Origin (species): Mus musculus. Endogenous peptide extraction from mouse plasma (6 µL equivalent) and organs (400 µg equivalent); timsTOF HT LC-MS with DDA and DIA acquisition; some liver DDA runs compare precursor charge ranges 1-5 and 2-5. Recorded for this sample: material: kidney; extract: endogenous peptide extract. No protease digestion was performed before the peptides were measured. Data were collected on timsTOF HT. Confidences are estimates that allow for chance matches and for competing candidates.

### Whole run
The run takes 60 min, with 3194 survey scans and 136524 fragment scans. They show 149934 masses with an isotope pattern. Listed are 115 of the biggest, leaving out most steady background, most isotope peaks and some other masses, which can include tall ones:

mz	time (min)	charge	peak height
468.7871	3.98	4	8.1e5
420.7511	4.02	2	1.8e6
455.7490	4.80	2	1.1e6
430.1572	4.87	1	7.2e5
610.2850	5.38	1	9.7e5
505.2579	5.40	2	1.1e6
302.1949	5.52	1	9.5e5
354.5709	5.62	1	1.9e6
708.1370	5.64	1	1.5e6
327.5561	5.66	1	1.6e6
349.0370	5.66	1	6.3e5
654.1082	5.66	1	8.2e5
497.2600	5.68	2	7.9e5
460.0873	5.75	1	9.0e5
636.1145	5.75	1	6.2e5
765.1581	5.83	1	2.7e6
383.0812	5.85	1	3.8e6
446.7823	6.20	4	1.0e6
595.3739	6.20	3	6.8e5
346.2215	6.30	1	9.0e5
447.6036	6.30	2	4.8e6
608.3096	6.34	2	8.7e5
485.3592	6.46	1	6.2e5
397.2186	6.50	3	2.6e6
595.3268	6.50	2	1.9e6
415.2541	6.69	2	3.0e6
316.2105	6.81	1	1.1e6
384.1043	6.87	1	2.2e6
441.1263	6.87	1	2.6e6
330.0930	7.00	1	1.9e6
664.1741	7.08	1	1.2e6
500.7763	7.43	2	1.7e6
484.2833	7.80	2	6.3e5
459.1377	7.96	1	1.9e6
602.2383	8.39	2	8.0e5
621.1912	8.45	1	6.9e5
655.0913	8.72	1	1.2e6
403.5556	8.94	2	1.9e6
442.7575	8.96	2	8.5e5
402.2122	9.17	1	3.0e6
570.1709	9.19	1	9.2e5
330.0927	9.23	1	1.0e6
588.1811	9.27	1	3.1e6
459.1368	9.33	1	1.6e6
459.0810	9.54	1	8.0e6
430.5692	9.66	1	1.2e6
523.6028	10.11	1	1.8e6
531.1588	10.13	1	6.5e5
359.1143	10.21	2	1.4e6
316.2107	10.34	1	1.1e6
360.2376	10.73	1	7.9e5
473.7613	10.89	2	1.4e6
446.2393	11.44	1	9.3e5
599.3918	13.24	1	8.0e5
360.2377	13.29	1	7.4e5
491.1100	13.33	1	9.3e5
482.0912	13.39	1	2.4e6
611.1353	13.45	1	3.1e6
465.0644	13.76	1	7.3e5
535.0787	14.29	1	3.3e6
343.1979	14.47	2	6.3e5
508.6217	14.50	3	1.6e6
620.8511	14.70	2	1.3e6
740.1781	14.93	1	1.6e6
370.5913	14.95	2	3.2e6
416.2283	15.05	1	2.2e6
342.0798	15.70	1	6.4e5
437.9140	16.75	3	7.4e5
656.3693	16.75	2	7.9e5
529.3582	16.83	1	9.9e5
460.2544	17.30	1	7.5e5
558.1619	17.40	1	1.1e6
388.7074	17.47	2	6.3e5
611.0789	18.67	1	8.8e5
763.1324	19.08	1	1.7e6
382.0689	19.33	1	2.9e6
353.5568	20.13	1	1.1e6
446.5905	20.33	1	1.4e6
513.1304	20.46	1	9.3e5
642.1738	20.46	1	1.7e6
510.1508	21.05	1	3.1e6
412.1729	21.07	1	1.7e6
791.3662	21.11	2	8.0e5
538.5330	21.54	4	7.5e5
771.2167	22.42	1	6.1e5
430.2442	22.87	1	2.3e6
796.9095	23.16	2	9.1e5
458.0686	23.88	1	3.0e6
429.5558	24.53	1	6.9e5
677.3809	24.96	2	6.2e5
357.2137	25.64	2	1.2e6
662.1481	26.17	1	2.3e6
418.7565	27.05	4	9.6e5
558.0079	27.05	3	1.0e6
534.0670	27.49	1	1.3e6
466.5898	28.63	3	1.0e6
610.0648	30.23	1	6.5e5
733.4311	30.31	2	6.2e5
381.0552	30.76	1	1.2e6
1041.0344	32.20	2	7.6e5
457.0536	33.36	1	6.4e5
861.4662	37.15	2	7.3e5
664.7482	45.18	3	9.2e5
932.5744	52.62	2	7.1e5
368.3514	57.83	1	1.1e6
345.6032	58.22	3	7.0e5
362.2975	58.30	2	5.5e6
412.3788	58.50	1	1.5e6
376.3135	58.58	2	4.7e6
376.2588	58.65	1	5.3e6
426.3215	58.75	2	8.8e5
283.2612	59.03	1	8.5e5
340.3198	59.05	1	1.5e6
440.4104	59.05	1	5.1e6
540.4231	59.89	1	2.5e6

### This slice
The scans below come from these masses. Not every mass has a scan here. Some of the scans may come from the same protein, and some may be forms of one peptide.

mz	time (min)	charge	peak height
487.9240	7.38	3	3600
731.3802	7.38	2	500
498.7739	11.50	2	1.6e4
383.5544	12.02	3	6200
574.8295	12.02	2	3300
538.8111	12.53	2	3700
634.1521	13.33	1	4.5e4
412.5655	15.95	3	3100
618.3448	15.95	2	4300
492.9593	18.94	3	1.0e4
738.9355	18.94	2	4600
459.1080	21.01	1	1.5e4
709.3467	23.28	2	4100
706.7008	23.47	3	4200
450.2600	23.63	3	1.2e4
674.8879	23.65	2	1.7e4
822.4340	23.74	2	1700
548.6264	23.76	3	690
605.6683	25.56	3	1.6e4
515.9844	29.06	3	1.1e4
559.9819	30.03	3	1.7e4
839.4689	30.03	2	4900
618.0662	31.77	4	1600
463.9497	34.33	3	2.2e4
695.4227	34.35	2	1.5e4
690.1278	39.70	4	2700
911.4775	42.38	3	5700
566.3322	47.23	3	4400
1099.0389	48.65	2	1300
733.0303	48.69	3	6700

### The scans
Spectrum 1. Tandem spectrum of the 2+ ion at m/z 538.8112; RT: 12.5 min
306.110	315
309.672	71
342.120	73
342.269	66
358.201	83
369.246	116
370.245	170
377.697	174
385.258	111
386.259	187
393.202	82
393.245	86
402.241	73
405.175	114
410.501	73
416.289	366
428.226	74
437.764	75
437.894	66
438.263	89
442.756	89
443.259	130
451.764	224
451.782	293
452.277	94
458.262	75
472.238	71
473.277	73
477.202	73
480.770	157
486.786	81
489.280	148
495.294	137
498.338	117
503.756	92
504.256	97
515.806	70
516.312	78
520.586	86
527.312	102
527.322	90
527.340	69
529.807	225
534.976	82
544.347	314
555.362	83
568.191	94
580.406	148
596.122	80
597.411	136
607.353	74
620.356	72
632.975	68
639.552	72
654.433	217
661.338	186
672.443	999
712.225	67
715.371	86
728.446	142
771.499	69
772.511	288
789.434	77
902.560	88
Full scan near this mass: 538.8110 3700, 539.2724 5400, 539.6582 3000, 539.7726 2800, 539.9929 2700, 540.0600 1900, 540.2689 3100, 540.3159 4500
Interpretation: SSMVKQKLGV
ID confidence: 0.99
Close rivals: n/a
Identified fragments: 306.110 (b3+) | 370.245 (internal-QKL) | 385.258 (internal-KQK) | 386.259 (y7++) | 405.175 (b4+) | 416.289 (y4+) | 442.756 (b8-H2O++) | 443.259 (y8-NH3++) | 451.764 (b8++) | 451.782 (y8++) | 486.786 (y9-NH3++) | 495.294 (y9++) | 527.322 (y5-NH3+) | 529.807 (parent-H2O++) | 544.347 (y5+) | 661.338 (b6+) | 672.443 (y6+) | 771.499 (y7+) | 789.434 (b7+) | 902.560 (y8+)

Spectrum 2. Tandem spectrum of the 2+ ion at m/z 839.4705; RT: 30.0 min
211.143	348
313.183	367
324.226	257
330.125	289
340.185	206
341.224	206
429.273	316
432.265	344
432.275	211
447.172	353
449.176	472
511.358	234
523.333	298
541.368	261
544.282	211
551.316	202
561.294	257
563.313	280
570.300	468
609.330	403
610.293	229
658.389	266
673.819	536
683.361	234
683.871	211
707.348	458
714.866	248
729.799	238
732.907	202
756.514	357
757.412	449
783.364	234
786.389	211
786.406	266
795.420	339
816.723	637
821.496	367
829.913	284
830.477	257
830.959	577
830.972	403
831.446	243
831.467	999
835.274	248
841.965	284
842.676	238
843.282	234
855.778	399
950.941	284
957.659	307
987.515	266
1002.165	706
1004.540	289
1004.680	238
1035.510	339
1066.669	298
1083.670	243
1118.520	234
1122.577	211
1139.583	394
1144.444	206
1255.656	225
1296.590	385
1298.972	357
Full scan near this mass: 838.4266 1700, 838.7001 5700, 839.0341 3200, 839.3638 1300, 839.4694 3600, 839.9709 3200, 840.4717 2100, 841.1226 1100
Interpretation: NVVLLSTNYLETRR
ID confidence: 0.90
Close rivals: n/a
Identified fragments: 313.183 (b3+) | 432.265 (y3+) | 544.282 (y4-NH3+) | 561.294 (y9-H2O++) | 570.300 (y9++) | 732.907 (y12++) | 830.477 (parent-H2O++) | 830.959 (parent-NH3++) | 830.972 (parent-H2O++ isotope) | 831.467 (parent-NH3++ isotope) | 987.515 (b9-NH3+) | 1004.540 (b9+) | 1035.510 (y8-NH3+) | 1139.583 (y9+)

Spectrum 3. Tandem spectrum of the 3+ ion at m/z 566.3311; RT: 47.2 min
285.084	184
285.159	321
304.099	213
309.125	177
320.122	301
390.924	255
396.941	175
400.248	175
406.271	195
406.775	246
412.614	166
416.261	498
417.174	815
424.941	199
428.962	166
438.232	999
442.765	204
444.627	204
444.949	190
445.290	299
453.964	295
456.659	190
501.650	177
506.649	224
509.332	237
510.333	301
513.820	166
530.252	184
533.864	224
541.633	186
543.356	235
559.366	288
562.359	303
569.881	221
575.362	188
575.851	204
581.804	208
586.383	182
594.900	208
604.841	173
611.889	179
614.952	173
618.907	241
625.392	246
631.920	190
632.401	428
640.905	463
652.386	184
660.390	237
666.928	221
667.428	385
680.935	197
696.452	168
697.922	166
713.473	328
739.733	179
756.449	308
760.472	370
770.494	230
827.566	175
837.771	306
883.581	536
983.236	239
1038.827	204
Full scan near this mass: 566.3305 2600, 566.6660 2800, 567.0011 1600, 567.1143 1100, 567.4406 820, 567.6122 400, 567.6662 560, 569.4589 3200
Interpretation: QGVLGIKVKIMLPWD
ID confidence: 0.90
Close rivals: n/a
Identified fragments: 320.122 (y2+) | 417.174 (y3+) | 438.232 (b5-NH3+) | 510.333 (b10-NH3++) | 530.252 (y4+) | 575.362 (b11-H2O++) | 575.851 (b11-NH3++) | 640.905 (b12++) | 756.449 (y13++)

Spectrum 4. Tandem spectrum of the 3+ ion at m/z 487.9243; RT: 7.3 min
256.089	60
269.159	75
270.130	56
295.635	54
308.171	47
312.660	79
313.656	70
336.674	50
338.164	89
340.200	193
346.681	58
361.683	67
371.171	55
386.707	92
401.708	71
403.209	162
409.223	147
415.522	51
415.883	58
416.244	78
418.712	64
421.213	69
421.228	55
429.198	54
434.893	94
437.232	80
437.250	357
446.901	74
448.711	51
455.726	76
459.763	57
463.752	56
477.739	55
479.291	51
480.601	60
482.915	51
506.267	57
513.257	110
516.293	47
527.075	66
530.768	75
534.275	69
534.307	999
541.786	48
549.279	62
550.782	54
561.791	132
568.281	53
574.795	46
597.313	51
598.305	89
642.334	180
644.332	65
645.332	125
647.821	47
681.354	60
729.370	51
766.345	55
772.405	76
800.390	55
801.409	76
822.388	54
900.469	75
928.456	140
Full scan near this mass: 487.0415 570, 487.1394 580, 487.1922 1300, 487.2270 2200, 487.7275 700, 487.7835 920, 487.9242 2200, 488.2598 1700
Interpretation: GQGRKDSAQPPAHL
ID confidence: 0.99
Close rivals: n/a
Identified fragments: 269.159 (y2+) | 312.660 (b6-H2O++) | 340.200 (y3+) | 401.708 (y8-H2O++) | 403.209 (internal-PPAH) | 437.250 (y4+) | 455.726 (b9-H2O++) | 513.257 (b10++) | 534.307 (y5+) | 561.791 (b11++) | 597.313 (b12++) | 642.334 (b6+) | 645.332 (y6-NH3+) | 729.370 (b7+) | 772.405 (a8+) | 800.390 (b8+) | 900.469 (a9+) | 928.456 (b9+)

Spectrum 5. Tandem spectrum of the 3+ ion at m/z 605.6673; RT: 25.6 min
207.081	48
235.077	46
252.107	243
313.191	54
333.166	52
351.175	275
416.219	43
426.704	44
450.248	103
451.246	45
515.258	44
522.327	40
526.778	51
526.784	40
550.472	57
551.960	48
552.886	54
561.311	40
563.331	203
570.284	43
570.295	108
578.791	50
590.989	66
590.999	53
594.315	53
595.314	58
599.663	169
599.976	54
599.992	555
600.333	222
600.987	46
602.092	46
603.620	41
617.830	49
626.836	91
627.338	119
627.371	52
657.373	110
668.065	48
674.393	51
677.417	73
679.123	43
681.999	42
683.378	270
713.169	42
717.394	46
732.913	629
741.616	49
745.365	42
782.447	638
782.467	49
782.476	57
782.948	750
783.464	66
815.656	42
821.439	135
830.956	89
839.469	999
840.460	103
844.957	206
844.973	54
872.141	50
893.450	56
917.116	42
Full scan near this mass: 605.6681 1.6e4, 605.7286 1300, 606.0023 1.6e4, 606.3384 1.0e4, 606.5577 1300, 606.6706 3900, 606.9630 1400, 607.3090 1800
Against scan 2, this peptide measures about 137.05 Da heavier. Shared peaks include that scan's y9++ and y12++. Moved by the same mass: that scan's b3+ to 450.248 (b4+ here).
Interpretation: HNVVLLSTNYLETRR
ID confidence: 0.99
Close rivals: n/a
Identified fragments: 252.107 (b2+) | 333.166 (b3-H2O+) | 351.175 (b3+) | 450.248 (b4+) | 526.778 (y8++) | 561.311 (y4+) | 563.331 (b5+) | 570.295 (y9++) | 599.663 (parent-H2O+++) | 599.992 (parent-NH3+++) | 617.830 (y10-H2O++) | 626.836 (y10++) | 627.338 (y10++ isotope) | 657.373 (y5-NH3+) | 674.393 (y5+) | 683.378 (y11++) | 732.913 (y12++) | 782.447 (y13++) | 782.948 (y13++ isotope) | 830.956 (y14-NH3++) | 839.469 (y14++)

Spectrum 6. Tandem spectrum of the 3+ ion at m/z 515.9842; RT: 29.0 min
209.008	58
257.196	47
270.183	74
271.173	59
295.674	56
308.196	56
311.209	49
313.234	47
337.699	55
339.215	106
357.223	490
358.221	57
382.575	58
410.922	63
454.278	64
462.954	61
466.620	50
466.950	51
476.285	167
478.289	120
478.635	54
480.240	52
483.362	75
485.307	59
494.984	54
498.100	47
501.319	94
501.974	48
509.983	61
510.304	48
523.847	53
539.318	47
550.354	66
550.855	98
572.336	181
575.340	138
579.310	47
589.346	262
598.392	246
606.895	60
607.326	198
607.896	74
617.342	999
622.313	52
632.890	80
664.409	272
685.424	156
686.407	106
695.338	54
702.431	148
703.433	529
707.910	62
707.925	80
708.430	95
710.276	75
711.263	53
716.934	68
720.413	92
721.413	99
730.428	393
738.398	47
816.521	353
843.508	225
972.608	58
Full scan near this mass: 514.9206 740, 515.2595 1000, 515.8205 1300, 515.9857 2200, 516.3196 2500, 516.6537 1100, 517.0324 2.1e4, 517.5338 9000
Interpretation: RVTPYILKKLDSI
ID confidence: 0.99
Close rivals: n/a
Identified fragments: 257.196 (internal-KK) | 339.215 (b3-H2O+) | 357.223 (b3+) | 454.278 (b4+) | 483.362 (internal-ILKK) | 485.307 (internal-KKLD) | 509.983 (parent-H2O+++) | 510.304 (parent-NH3+++) | 550.354 (b9++) | 575.340 (y5+) | 589.346 (a5+) | 606.895 (b10++) | 617.342 (b5+) | 664.409 (b11++) | 685.424 (y6-H2O+) | 686.407 (y6-NH3+) | 702.431 (a6+) | 703.433 (y6+) | 707.925 (b12++) | 708.430 (b12++ isotope) | 730.428 (b6+) | 816.521 (y7+) | 843.508 (b7+)

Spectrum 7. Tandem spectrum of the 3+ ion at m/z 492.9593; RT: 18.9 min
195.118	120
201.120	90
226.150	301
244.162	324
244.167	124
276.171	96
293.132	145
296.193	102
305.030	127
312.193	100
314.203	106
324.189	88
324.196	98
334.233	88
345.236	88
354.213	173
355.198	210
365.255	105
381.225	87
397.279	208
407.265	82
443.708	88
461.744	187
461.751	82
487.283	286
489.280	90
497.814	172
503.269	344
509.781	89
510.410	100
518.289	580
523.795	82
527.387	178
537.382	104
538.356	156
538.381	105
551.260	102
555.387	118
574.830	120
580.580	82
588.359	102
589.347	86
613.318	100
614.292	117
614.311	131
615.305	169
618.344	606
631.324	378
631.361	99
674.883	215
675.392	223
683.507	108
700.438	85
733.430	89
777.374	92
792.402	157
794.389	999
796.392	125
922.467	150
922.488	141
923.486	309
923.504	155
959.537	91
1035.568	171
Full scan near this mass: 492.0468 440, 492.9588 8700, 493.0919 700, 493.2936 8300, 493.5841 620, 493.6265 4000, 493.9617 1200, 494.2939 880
Interpretation: KLSILKYQMQPK
ID confidence: 0.99
Close rivals: n/a
Identified fragments: 244.167 (y2+) | 312.193 (b3-NH3+) | 354.213 (y3-H2O+) | 355.198 (y3-NH3+) | 461.744 (y7++) | 487.283 (parent-NH3+++) | 503.269 (y4+) | 509.781 (y8-NH3++) | 518.289 (y8++) | 537.382 (b5-H2O+) | 538.356 (b5-NH3+) | 555.387 (b5+) | 574.830 (y9++) | 614.292 (y5-NH3+) | 618.344 (y10++) | 631.324 (y5+) | 674.883 (y11++) | 777.374 (y6-NH3+) | 794.389 (y6+) | 922.488 (y7+) | 1035.568 (y8+)

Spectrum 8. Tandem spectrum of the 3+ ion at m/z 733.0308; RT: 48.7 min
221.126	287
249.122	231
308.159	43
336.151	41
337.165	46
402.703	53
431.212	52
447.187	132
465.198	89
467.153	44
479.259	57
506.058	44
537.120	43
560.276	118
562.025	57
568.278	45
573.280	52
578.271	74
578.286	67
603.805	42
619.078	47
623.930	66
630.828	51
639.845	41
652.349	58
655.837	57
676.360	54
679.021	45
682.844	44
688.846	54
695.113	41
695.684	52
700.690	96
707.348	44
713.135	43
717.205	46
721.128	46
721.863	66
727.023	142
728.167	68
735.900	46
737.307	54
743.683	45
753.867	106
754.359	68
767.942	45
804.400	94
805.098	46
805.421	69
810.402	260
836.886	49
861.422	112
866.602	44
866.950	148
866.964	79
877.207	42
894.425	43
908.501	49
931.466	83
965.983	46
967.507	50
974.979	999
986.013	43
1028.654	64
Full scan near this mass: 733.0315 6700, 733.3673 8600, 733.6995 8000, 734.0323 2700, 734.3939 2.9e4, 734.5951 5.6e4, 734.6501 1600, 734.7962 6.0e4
Interpretation: TFSEILDRVGSMGPFQYLH
ID confidence: 0.99
Close rivals: n/a
Identified fragments: 221.126 (a2+) | 249.122 (b2+) | 308.159 (a3+) | 336.151 (b3+) | 402.703 (y6++) | 431.212 (y7++) | 447.187 (b4-H2O+) | 465.198 (b4+) | 560.276 (y4+) | 578.286 (b5+) | 707.348 (y5+) | 727.023 (parent-H2O+++) | 753.867 (y13++) | 804.400 (y6+) | 810.402 (y14++) | 861.422 (y7+) | 866.950 (y15++) | 931.466 (y16++) | 965.983 (y17-H2O++) | 974.979 (y17++)

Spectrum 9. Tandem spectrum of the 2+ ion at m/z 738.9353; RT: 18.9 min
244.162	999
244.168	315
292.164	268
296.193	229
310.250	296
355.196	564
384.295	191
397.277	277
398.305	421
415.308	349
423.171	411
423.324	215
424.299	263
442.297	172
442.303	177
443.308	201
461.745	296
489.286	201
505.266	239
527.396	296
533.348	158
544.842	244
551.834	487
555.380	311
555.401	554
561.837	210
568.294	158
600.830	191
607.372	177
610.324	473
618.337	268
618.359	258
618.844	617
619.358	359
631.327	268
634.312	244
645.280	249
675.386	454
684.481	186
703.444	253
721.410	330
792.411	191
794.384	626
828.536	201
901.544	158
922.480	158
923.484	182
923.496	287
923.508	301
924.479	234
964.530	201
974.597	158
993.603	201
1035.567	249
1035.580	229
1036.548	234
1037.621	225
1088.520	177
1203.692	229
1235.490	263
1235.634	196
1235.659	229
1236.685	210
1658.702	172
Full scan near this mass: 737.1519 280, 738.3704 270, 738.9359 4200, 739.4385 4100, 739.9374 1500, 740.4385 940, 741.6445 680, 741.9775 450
Same neutral mass as scan 7, at another charge and at about the same time. The peaks in common include that scan's b5+, y2+, y5+, y6+, y7+, y7++, y8+ and y10++.
Interpretation: KLSILKYQMQPK
ID confidence: 0.99
Close rivals: n/a
Identified fragments: 244.168 (y2+) | 355.196 (y3-NH3+) | 423.171 (internal-YQM) | 424.299 (b4-H2O+) | 442.303 (b4+) | 461.745 (y7++) | 555.380 (b5+) | 618.337 (y10++) | 631.327 (y5+) | 794.384 (y6+) | 828.536 (b7-H2O+) | 922.480 (y7+) | 923.484 (y7+ isotope) | 974.597 (b8+) | 1035.567 (y8+) | 1235.659 (y10+)

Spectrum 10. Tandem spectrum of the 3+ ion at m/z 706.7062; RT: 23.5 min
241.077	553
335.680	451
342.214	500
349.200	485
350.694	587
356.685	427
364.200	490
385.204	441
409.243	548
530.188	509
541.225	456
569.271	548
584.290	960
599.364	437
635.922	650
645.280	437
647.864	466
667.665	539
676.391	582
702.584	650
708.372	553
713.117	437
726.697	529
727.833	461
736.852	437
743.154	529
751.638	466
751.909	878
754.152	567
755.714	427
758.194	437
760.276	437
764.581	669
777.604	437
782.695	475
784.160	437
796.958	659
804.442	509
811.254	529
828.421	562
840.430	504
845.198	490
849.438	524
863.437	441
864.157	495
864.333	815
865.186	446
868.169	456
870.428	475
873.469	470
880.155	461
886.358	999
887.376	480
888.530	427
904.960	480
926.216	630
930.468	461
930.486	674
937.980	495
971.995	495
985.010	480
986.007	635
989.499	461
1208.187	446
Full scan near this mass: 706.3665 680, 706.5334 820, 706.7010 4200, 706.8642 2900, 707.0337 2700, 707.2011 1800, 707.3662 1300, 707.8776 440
Interpretation: YQVPSRDAASVLKQDRER
ID confidence: 0.60
Close rivals: n/a
Identified fragments: 708.372 (b13++)

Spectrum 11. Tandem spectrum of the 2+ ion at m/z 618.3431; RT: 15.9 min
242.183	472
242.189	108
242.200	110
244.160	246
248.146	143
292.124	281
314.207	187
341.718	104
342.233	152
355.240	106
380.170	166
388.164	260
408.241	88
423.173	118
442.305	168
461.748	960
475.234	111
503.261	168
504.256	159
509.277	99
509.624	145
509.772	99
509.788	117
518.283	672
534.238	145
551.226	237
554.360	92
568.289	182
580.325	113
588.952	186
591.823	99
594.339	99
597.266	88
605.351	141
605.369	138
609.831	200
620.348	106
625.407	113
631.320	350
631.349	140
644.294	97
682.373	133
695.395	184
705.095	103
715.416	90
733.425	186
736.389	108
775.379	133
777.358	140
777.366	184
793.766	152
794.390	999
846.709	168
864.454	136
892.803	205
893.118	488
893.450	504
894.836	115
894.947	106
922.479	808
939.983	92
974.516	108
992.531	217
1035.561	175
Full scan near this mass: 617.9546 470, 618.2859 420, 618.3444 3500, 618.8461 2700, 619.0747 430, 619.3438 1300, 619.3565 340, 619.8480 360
Against scan 9, this peptide measures about 241.18 Da lighter. The peaks in common include that scan's y5+, y6+, y7+, y7++ and y8+. Shifted by that mass: scan 9's b8+ to 733.425 (b6+ here).
Interpretation: SILKYQMQPK
ID confidence: 0.99
Close rivals: n/a
Identified fragments: 314.207 (b3+) | 388.164 (internal-QMQ) | 442.305 (b4+) | 461.748 (y7++) | 503.261 (y4+) | 509.772 (y8-NH3++) | 518.283 (y8++) | 551.226 (internal-YQMQ) | 605.369 (b5+) | 609.831 (parent-NH3++) | 631.320 (y5+) | 715.416 (b6-H2O+) | 733.425 (b6+) | 777.358 (y6-NH3+) | 794.390 (y6+) | 864.454 (b7+) | 922.479 (y7+) | 974.516 (b8-H2O+) | 992.531 (b8+) | 1035.561 (y8+)

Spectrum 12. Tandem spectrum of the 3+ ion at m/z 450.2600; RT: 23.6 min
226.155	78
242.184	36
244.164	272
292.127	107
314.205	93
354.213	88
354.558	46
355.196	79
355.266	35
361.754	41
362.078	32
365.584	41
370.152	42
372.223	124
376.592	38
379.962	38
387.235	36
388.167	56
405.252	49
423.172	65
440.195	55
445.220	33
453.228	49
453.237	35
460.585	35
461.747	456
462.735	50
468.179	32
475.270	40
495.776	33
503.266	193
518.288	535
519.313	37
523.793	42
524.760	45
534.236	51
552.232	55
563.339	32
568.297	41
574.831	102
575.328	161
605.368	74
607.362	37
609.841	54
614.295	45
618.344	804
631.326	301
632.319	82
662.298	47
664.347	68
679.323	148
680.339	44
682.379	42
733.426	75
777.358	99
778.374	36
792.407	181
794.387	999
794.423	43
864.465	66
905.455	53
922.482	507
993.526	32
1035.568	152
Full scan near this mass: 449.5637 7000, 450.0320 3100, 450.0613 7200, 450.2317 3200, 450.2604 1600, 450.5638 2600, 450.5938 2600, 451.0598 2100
Compared with scan 11, this peptide measures about 113.09 Da heavier. Recurring here: scan 11's y4+, y5+, y6+, y7+, y7++, y8+ and y8++.
Interpretation: LSILKYQMQPK
ID confidence: 0.99
Close rivals: n/a
Identified fragments: 226.155 (y2-H2O+) | 244.164 (y2+) | 314.205 (b3+) | 354.213 (y3-H2O+) | 355.196 (y3-NH3+) | 372.223 (y3+) | 388.167 (internal-QMQ) | 405.252 (internal-LKY) | 423.172 (internal-YQM) | 453.228 (y7-NH3++) | 461.747 (y7++) | 503.266 (y4+) | 518.288 (y8++) | 574.831 (y9++) | 609.841 (y10-NH3++) | 614.295 (y5-NH3+) | 618.344 (y10++) | 631.326 (y5+) | 777.358 (y6-NH3+) | 794.387 (y6+) | 905.455 (y7-NH3+) | 922.482 (y7+) | 1035.568 (y8+)

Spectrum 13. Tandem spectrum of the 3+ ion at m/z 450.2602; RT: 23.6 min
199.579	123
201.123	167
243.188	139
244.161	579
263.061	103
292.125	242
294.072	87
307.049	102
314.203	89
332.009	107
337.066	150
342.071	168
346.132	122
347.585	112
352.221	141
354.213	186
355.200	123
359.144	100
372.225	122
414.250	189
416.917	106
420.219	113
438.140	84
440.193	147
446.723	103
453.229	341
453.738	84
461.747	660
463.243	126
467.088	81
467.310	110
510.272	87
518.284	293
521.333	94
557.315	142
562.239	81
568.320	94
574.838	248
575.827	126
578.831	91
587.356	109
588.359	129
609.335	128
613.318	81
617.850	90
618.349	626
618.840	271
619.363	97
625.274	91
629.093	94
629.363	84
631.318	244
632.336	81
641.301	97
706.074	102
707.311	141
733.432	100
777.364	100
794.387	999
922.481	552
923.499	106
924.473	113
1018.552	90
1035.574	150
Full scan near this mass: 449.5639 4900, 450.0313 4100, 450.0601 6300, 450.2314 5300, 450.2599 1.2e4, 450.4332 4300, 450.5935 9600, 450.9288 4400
Same precursor as scan 12 and at about the same time. Shared peaks include scan 12's y5+, y6+, y7+, y7++, y8+, y8++, y9++ and y10++.
Interpretation: LSILKYQMQPK
ID confidence: 0.99
Close rivals: n/a
Identified fragments: 201.123 (b2+) | 244.161 (y2+) | 314.203 (b3+) | 354.213 (y3-H2O+) | 355.200 (y3-NH3+) | 372.225 (y3+) | 453.229 (y7-NH3++) | 461.747 (y7++) | 518.284 (y8++) | 574.838 (y9++) | 609.335 (y10-H2O++) | 618.349 (y10++) | 631.318 (y5+) | 777.364 (y6-NH3+) | 794.387 (y6+) | 922.481 (y7+) | 1018.552 (y8-NH3+) | 1035.574 (y8+)

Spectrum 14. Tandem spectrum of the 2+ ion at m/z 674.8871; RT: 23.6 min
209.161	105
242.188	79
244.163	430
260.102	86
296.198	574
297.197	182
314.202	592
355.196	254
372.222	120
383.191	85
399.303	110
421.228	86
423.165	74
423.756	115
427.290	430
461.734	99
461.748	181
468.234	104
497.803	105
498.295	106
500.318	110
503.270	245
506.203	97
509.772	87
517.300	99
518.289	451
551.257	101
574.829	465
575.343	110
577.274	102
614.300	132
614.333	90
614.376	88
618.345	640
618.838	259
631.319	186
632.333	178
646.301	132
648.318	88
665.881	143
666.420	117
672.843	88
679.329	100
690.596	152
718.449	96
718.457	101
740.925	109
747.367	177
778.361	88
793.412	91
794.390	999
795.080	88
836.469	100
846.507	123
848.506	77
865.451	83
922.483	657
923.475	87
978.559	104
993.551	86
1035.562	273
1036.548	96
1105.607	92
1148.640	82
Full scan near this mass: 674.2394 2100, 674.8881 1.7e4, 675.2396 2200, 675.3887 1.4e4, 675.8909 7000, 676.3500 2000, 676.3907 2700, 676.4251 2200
Same neutral mass as scan 13, at another charge and at about the same time. Shared peaks include scan 13's y5+, y6+, y7+, y7++, y8+, y8++, y9++ and y10++.
Interpretation: LSILKYQMQPK
ID confidence: 0.99
Close rivals: n/a
Identified fragments: 242.188 (internal-LK) | 244.163 (y2+) | 296.198 (b3-H2O+) | 314.202 (b3+) | 355.196 (y3-NH3+) | 372.222 (y3+) | 423.756 (b7++) | 427.290 (b4+) | 461.748 (y7++) | 503.270 (y4+) | 509.772 (y8-NH3++) | 518.289 (y8++) | 574.829 (y9++) | 614.300 (y5-NH3+) | 618.345 (y10++) | 631.319 (y5+) | 665.881 (parent-H2O++) | 718.449 (b6+) | 794.390 (y6+) | 846.507 (b7+) | 922.483 (y7+) | 1035.562 (y8+) | 1105.607 (b9+) | 1148.640 (y9+)

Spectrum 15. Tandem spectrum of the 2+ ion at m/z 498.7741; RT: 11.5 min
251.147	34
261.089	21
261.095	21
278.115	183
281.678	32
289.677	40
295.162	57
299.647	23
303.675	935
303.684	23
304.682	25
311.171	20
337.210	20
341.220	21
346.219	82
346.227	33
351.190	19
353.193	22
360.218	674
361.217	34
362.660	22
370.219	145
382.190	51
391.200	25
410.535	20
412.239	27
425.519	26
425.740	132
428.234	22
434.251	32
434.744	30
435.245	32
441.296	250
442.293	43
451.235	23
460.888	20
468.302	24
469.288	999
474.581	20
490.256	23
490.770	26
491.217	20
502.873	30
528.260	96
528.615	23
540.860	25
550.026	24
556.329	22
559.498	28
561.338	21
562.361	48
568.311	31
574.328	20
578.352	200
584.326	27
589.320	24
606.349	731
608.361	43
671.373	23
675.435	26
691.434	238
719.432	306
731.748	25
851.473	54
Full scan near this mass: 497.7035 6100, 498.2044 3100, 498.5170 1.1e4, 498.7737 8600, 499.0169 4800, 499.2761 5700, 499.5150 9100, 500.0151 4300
Interpretation: RAAAVHLMQ
ID confidence: 0.99
Close rivals: n/a
Identified fragments: 261.089 (y2-NH3+) | 278.115 (y2+) | 295.162 (b6-NH3++) | 303.675 (b6++) | 353.193 (b4-NH3+) | 360.218 (b7++) | 370.219 (b4+) | 382.190 (internal-HLM) | 391.200 (y3+) | 425.740 (b8++) | 441.296 (a5+) | 469.288 (b5+) | 490.256 (parent-NH3++) | 528.260 (y4+) | 578.352 (a6+) | 589.320 (b6-NH3+) | 606.349 (b6+) | 691.434 (a7+) | 719.432 (b7+)

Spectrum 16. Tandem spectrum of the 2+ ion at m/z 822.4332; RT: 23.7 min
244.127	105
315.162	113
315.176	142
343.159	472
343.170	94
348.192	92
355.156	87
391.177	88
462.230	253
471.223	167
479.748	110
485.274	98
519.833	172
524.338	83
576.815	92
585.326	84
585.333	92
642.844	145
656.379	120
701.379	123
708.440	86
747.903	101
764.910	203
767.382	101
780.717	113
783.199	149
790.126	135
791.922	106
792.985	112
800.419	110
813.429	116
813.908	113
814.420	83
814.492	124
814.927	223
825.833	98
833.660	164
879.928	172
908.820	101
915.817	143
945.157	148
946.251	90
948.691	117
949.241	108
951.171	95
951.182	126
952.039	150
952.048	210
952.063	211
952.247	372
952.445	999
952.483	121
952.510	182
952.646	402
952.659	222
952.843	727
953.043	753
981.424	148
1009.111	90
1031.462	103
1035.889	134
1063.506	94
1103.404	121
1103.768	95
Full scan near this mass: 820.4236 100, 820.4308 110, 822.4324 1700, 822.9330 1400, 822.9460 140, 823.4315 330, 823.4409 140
Interpretation: DGGLIGAEEKVINSKN
ID confidence: 0.90
Close rivals: n/a
Identified fragments: 244.127 (y2-NH3+) | 343.159 (b4+) | 348.192 (y3+) | 462.230 (y4+) | 642.844 (y12-NH3++) | 656.379 (y6-H2O+) | 747.903 (b15-NH3++) | 764.910 (y15++) | 813.429 (parent-H2O++) | 813.908 (parent-NH3++) | 952.483 (b10-H2O+)

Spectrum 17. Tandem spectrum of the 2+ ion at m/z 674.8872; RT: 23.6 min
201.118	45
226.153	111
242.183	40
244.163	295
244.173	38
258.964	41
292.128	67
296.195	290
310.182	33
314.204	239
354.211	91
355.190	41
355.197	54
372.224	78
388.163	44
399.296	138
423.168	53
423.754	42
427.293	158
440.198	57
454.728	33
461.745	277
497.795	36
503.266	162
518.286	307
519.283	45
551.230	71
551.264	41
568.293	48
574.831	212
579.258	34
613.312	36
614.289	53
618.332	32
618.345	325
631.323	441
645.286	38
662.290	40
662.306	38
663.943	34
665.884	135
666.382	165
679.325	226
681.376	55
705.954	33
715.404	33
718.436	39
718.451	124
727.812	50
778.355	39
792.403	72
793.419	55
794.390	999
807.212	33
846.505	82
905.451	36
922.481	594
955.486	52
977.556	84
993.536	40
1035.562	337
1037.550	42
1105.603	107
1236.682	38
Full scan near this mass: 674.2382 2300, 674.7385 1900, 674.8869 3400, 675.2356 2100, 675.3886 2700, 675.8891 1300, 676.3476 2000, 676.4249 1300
Same precursor as scan 14 and at about the same time. Shared peaks include that scan's y5+, y6+, y7+, y7++, y8+, y8++, y9++ and y10++.
Interpretation: LSILKYQMQPK
ID confidence: 0.99
Close rivals: n/a
Identified fragments: 226.153 (y2-H2O+) | 244.163 (y2+) | 292.128 (internal-YQ) | 296.195 (b3-H2O+) | 314.204 (b3+) | 354.211 (y3-H2O+) | 355.197 (y3-NH3+) | 372.224 (y3+) | 388.163 (internal-QMQ) | 399.296 (a4+) | 423.168 (internal-YQM) | 423.754 (b7++) | 427.293 (b4+) | 461.745 (y7++) | 503.266 (y4+) | 518.286 (y8++) | 551.230 (internal-YQMQ) | 551.264 (internal-KYQM) | 574.831 (y9++) | 614.289 (y5-NH3+) | 618.345 (y10++) | 631.323 (y5+) | 665.884 (parent-H2O++) | 666.382 (parent-NH3++) | 718.451 (b6+) | 794.390 (y6+) | 846.505 (b7+) | 905.451 (y7-NH3+) | 922.481 (y7+) | 977.556 (b8+) | 1035.562 (y8+) | 1105.603 (b9+)

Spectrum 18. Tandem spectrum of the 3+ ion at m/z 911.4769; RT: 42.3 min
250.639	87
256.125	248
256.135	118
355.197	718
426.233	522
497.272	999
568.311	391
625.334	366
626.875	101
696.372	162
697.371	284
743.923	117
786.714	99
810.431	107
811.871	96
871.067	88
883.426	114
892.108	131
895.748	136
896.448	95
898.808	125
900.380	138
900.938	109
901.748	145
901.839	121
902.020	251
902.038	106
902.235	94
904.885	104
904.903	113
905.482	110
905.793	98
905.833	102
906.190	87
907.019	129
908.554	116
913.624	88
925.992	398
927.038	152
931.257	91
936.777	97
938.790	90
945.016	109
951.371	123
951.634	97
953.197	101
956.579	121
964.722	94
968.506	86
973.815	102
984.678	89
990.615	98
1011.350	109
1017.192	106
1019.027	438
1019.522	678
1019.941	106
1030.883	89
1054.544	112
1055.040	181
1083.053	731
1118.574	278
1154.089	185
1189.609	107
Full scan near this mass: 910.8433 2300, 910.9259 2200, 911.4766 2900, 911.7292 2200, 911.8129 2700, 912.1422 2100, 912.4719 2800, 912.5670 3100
Interpretation: PEKAAQMKSQVMTHLHVIEERRN
ID confidence: 0.60
Close rivals: n/a
Identified fragments: 355.197 (b3+) | 426.233 (b4+) | 497.272 (b5+) | 625.334 (b6+) | 900.938 (b16-NH3++) | 905.793 (parent-NH3+++) | 1054.544 (y17++) | 1055.040 (y17++ isotope) | 1118.574 (y18++) | 1154.089 (y19++) | 1189.609 (y20++)

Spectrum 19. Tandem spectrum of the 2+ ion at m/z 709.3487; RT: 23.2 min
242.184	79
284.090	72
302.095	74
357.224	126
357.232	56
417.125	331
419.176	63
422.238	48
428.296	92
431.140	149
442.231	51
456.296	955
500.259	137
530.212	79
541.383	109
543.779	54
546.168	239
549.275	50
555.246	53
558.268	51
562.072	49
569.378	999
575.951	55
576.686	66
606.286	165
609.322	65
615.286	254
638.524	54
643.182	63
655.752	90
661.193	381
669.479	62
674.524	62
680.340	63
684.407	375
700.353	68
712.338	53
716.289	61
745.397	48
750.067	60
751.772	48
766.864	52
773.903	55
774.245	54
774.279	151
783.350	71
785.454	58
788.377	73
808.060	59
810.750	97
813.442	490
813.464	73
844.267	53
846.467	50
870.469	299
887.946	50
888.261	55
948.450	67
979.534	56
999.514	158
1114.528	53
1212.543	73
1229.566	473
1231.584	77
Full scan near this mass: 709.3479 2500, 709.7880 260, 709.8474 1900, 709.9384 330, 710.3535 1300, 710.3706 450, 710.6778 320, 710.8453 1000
Interpretation: RSLVIDEGEDDLG
ID confidence: 0.99
Close rivals: n/a
Identified fragments: 357.224 (b3+) | 417.125 (internal-GEDD) | 419.176 (y4+) | 428.296 (a4+) | 431.140 (internal-DEGE) | 456.296 (b4+) | 500.259 (b9++) | 530.212 (y5-H2O+) | 541.383 (a5+) | 569.378 (b5+) | 606.286 (b11-H2O++) | 615.286 (b11++) | 684.407 (b6+) | 785.454 (a7+) | 813.442 (b7+) | 870.469 (b8+) | 999.514 (b9+) | 1114.528 (b10+) | 1212.543 (b11-NH3+) | 1229.566 (b11+)

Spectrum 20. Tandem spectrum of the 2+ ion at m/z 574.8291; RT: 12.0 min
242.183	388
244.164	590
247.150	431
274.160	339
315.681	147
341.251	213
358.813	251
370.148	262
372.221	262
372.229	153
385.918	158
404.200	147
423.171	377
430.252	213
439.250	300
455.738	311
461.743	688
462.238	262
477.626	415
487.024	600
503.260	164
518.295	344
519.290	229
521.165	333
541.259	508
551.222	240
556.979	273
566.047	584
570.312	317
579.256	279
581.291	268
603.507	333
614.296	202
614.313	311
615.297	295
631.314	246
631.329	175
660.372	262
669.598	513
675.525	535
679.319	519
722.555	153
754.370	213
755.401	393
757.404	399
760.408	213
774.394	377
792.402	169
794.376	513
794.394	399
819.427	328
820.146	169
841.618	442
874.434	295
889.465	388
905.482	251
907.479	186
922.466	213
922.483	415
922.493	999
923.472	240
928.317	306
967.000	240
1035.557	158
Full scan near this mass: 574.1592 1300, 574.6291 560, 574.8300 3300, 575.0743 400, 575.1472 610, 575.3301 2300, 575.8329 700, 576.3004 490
Relative to scan 11, the neutral mass is about 87.03 Da lighter. Recurring here: that scan's y4+, y5+, y6+, y7+, y7++, y8+ and y8++.
Interpretation: ILKYQMQPK
ID confidence: 0.99
Close rivals: n/a
Identified fragments: 244.164 (y2+) | 372.221 (y3+) | 461.743 (y7++) | 503.260 (y4+) | 518.295 (y8++) | 614.296 (y5-NH3+) | 631.329 (y5+) | 760.408 (b6-NH3+) | 794.394 (y6+) | 905.482 (b7+) | 922.483 (y7+) | 1035.557 (y8+)

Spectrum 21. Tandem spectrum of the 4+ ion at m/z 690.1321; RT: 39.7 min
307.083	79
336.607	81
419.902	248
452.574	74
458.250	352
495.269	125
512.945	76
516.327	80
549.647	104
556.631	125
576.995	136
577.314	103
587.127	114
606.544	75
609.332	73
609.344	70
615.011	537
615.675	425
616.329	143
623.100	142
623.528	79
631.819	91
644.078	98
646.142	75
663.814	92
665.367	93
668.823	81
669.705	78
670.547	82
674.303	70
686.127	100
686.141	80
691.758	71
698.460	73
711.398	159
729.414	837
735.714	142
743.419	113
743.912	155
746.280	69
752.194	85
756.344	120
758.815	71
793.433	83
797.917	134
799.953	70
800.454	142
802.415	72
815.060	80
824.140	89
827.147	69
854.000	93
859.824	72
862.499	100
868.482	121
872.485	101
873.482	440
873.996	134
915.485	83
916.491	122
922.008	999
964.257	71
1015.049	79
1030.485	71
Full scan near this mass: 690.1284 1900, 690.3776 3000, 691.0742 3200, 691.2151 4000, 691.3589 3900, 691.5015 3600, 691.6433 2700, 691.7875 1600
Interpretation: TGIKESLWPFLIDKRWRQTVFH
ID confidence: 0.90
Close rivals: n/a
Identified fragments: 419.902 (y9+++) | 458.250 (b8++) | 615.011 (y14+++) | 616.329 (b6+) | 711.398 (b7-H2O+) | 729.414 (b7+) | 799.953 (y12++) | 873.482 (y13++) | 915.485 (b8+) | 922.008 (y14++) | 1015.049 (y15++)

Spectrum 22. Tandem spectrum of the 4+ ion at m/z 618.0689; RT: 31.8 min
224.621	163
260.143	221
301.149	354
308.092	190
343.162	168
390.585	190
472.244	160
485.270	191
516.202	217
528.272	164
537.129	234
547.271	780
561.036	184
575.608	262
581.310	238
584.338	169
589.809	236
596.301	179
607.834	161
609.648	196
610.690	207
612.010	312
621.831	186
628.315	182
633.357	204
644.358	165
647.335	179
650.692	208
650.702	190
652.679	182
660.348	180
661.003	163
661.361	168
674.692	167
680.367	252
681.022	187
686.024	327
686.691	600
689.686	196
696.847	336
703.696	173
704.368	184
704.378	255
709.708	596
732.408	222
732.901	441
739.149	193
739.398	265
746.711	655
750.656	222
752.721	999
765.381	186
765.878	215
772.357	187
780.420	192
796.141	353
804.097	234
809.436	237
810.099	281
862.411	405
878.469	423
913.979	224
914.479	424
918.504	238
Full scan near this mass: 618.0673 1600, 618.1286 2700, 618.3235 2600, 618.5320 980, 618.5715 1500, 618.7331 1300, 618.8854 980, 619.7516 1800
Interpretation: GGVEATQALIHHLQELQKSGHTD
ID confidence: 0.99
Close rivals: n/a
Identified fragments: 301.149 (internal-ATQ) | 343.162 (b4+) | 516.202 (y5+) | 609.648 (y16+++) | 628.315 (y11++) | 681.022 (b19+++) | 686.024 (y18+++) | 696.847 (y12++) | 709.708 (y19+++) | 752.721 (y20+++) | 765.381 (y13++) | 765.878 (y13++ isotope) | 772.357 (y7+) | 878.469 (y15++) | 913.979 (y16++) | 914.479 (y16++ isotope)

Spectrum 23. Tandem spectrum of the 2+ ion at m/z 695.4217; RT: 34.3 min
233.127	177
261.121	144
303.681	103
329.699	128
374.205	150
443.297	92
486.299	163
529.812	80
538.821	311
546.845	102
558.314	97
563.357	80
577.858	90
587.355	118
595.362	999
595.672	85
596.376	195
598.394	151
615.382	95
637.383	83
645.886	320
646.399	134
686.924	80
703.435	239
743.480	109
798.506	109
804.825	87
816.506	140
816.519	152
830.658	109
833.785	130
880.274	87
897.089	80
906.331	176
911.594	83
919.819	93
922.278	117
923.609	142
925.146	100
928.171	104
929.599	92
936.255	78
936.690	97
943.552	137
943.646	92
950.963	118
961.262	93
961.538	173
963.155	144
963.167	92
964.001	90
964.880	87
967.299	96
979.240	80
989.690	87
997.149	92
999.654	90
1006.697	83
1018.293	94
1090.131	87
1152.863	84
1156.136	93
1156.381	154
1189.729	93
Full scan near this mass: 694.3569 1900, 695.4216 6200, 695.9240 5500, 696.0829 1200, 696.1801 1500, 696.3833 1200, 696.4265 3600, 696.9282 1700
Interpretation: VTPYILKKLDSI
ID confidence: 0.99
Close rivals: n/a
Identified fragments: 374.205 (internal-PYI) | 546.845 (y9++) | 558.314 (y5-NH3+) | 595.362 (y10++) | 615.382 (internal-PYILK) | 637.383 (y11-NH3++) | 645.886 (y11++) | 703.435 (y6+) | 743.480 (internal-PYILKK) | 798.506 (y7-H2O+) | 816.519 (y7+) | 911.594 (y8-H2O+) | 929.599 (y8+) | 1189.729 (y10+)

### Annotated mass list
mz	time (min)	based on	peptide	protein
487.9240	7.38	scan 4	GQGRKDSAQPPAHL	Ccs
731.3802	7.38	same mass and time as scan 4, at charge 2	GQGRKDSAQPPAHL	Ccs
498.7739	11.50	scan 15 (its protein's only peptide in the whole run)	RAAAVHLMQ	Ttc38 (rests on one peptide)
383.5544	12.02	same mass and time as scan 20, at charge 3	ILKYQMQPK	Cryl1
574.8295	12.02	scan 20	ILKYQMQPK	Cryl1
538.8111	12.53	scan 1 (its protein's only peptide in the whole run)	SSMVKQKLGV	Sytl4 (rests on one peptide)
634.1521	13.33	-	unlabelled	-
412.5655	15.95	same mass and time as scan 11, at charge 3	SILKYQMQPK	Cryl1
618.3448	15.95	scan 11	SILKYQMQPK	Cryl1
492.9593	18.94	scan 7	KLSILKYQMQPK	Cryl1
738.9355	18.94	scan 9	KLSILKYQMQPK	Cryl1
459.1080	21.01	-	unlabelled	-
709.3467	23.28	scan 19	RSLVIDEGEDDLG	Ccs
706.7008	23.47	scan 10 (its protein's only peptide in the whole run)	YQVPSRDAASVLKQDRER (uncertain)	Per1, if the peptide is right (rests on one peptide)
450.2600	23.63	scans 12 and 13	LSILKYQMQPK	Cryl1
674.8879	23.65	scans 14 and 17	LSILKYQMQPK	Cryl1
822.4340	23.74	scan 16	DGGLIGAEEKVINSKN	Aplp2
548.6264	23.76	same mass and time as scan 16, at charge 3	DGGLIGAEEKVINSKN	Aplp2
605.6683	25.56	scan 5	HNVVLLSTNYLETRR	Letmd1
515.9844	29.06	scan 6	RVTPYILKKLDSI	Tomm5
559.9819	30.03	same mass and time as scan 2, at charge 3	NVVLLSTNYLETRR	Letmd1
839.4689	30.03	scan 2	NVVLLSTNYLETRR	Letmd1
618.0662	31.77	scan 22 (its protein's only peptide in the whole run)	GGVEATQALIHHLQELQKSGHTD	Apof (rests on one peptide)
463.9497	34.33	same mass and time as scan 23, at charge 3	VTPYILKKLDSI	Tomm5
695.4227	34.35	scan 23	VTPYILKKLDSI	Tomm5
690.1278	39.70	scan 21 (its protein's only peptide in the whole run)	TGIKESLWPFLIDKRWRQTVFH	Mat2b (rests on one peptide)
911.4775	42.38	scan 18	PEKAAQMKSQVMTHLHVIEERRN (uncertain)	Aplp2, if the peptide is right
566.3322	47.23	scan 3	QGVLGIKVKIMLPWD	Rps3
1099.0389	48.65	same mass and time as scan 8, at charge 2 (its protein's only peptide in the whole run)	TFSEILDRVGSMGPFQYLH	Slc22a8 (rests on one peptide)
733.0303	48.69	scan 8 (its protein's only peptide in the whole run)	TFSEILDRVGSMGPFQYLH	Slc22a8 (rests on one peptide)

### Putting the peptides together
- Scans 2 and 5: 2 peptides of LETM1 domain-containing protein 1 (Letmd1, Q924L1). These scans cover residues 346-360 of its 360 residues.
- Scans 4 and 19: 2 peptides of Copper chaperone for superoxide dismutase (Ccs, Q9WU84). These scans cover residues 196-208 and 261-274 of its 274 residues.
- Scans 6 and 23: 2 peptides of Mitochondrial import receptor subunit TOM5 homolog (Tomm5, B1AXP6). These scans cover residues 39-51 of its 51 residues.
- Scans 7, 9, 11, 12, 13, 14, 17 and 20: 4 peptides of Lambda-crystallin homolog (Cryl1, Q99KP3). These scans cover residues 308-319 of its 319 residues.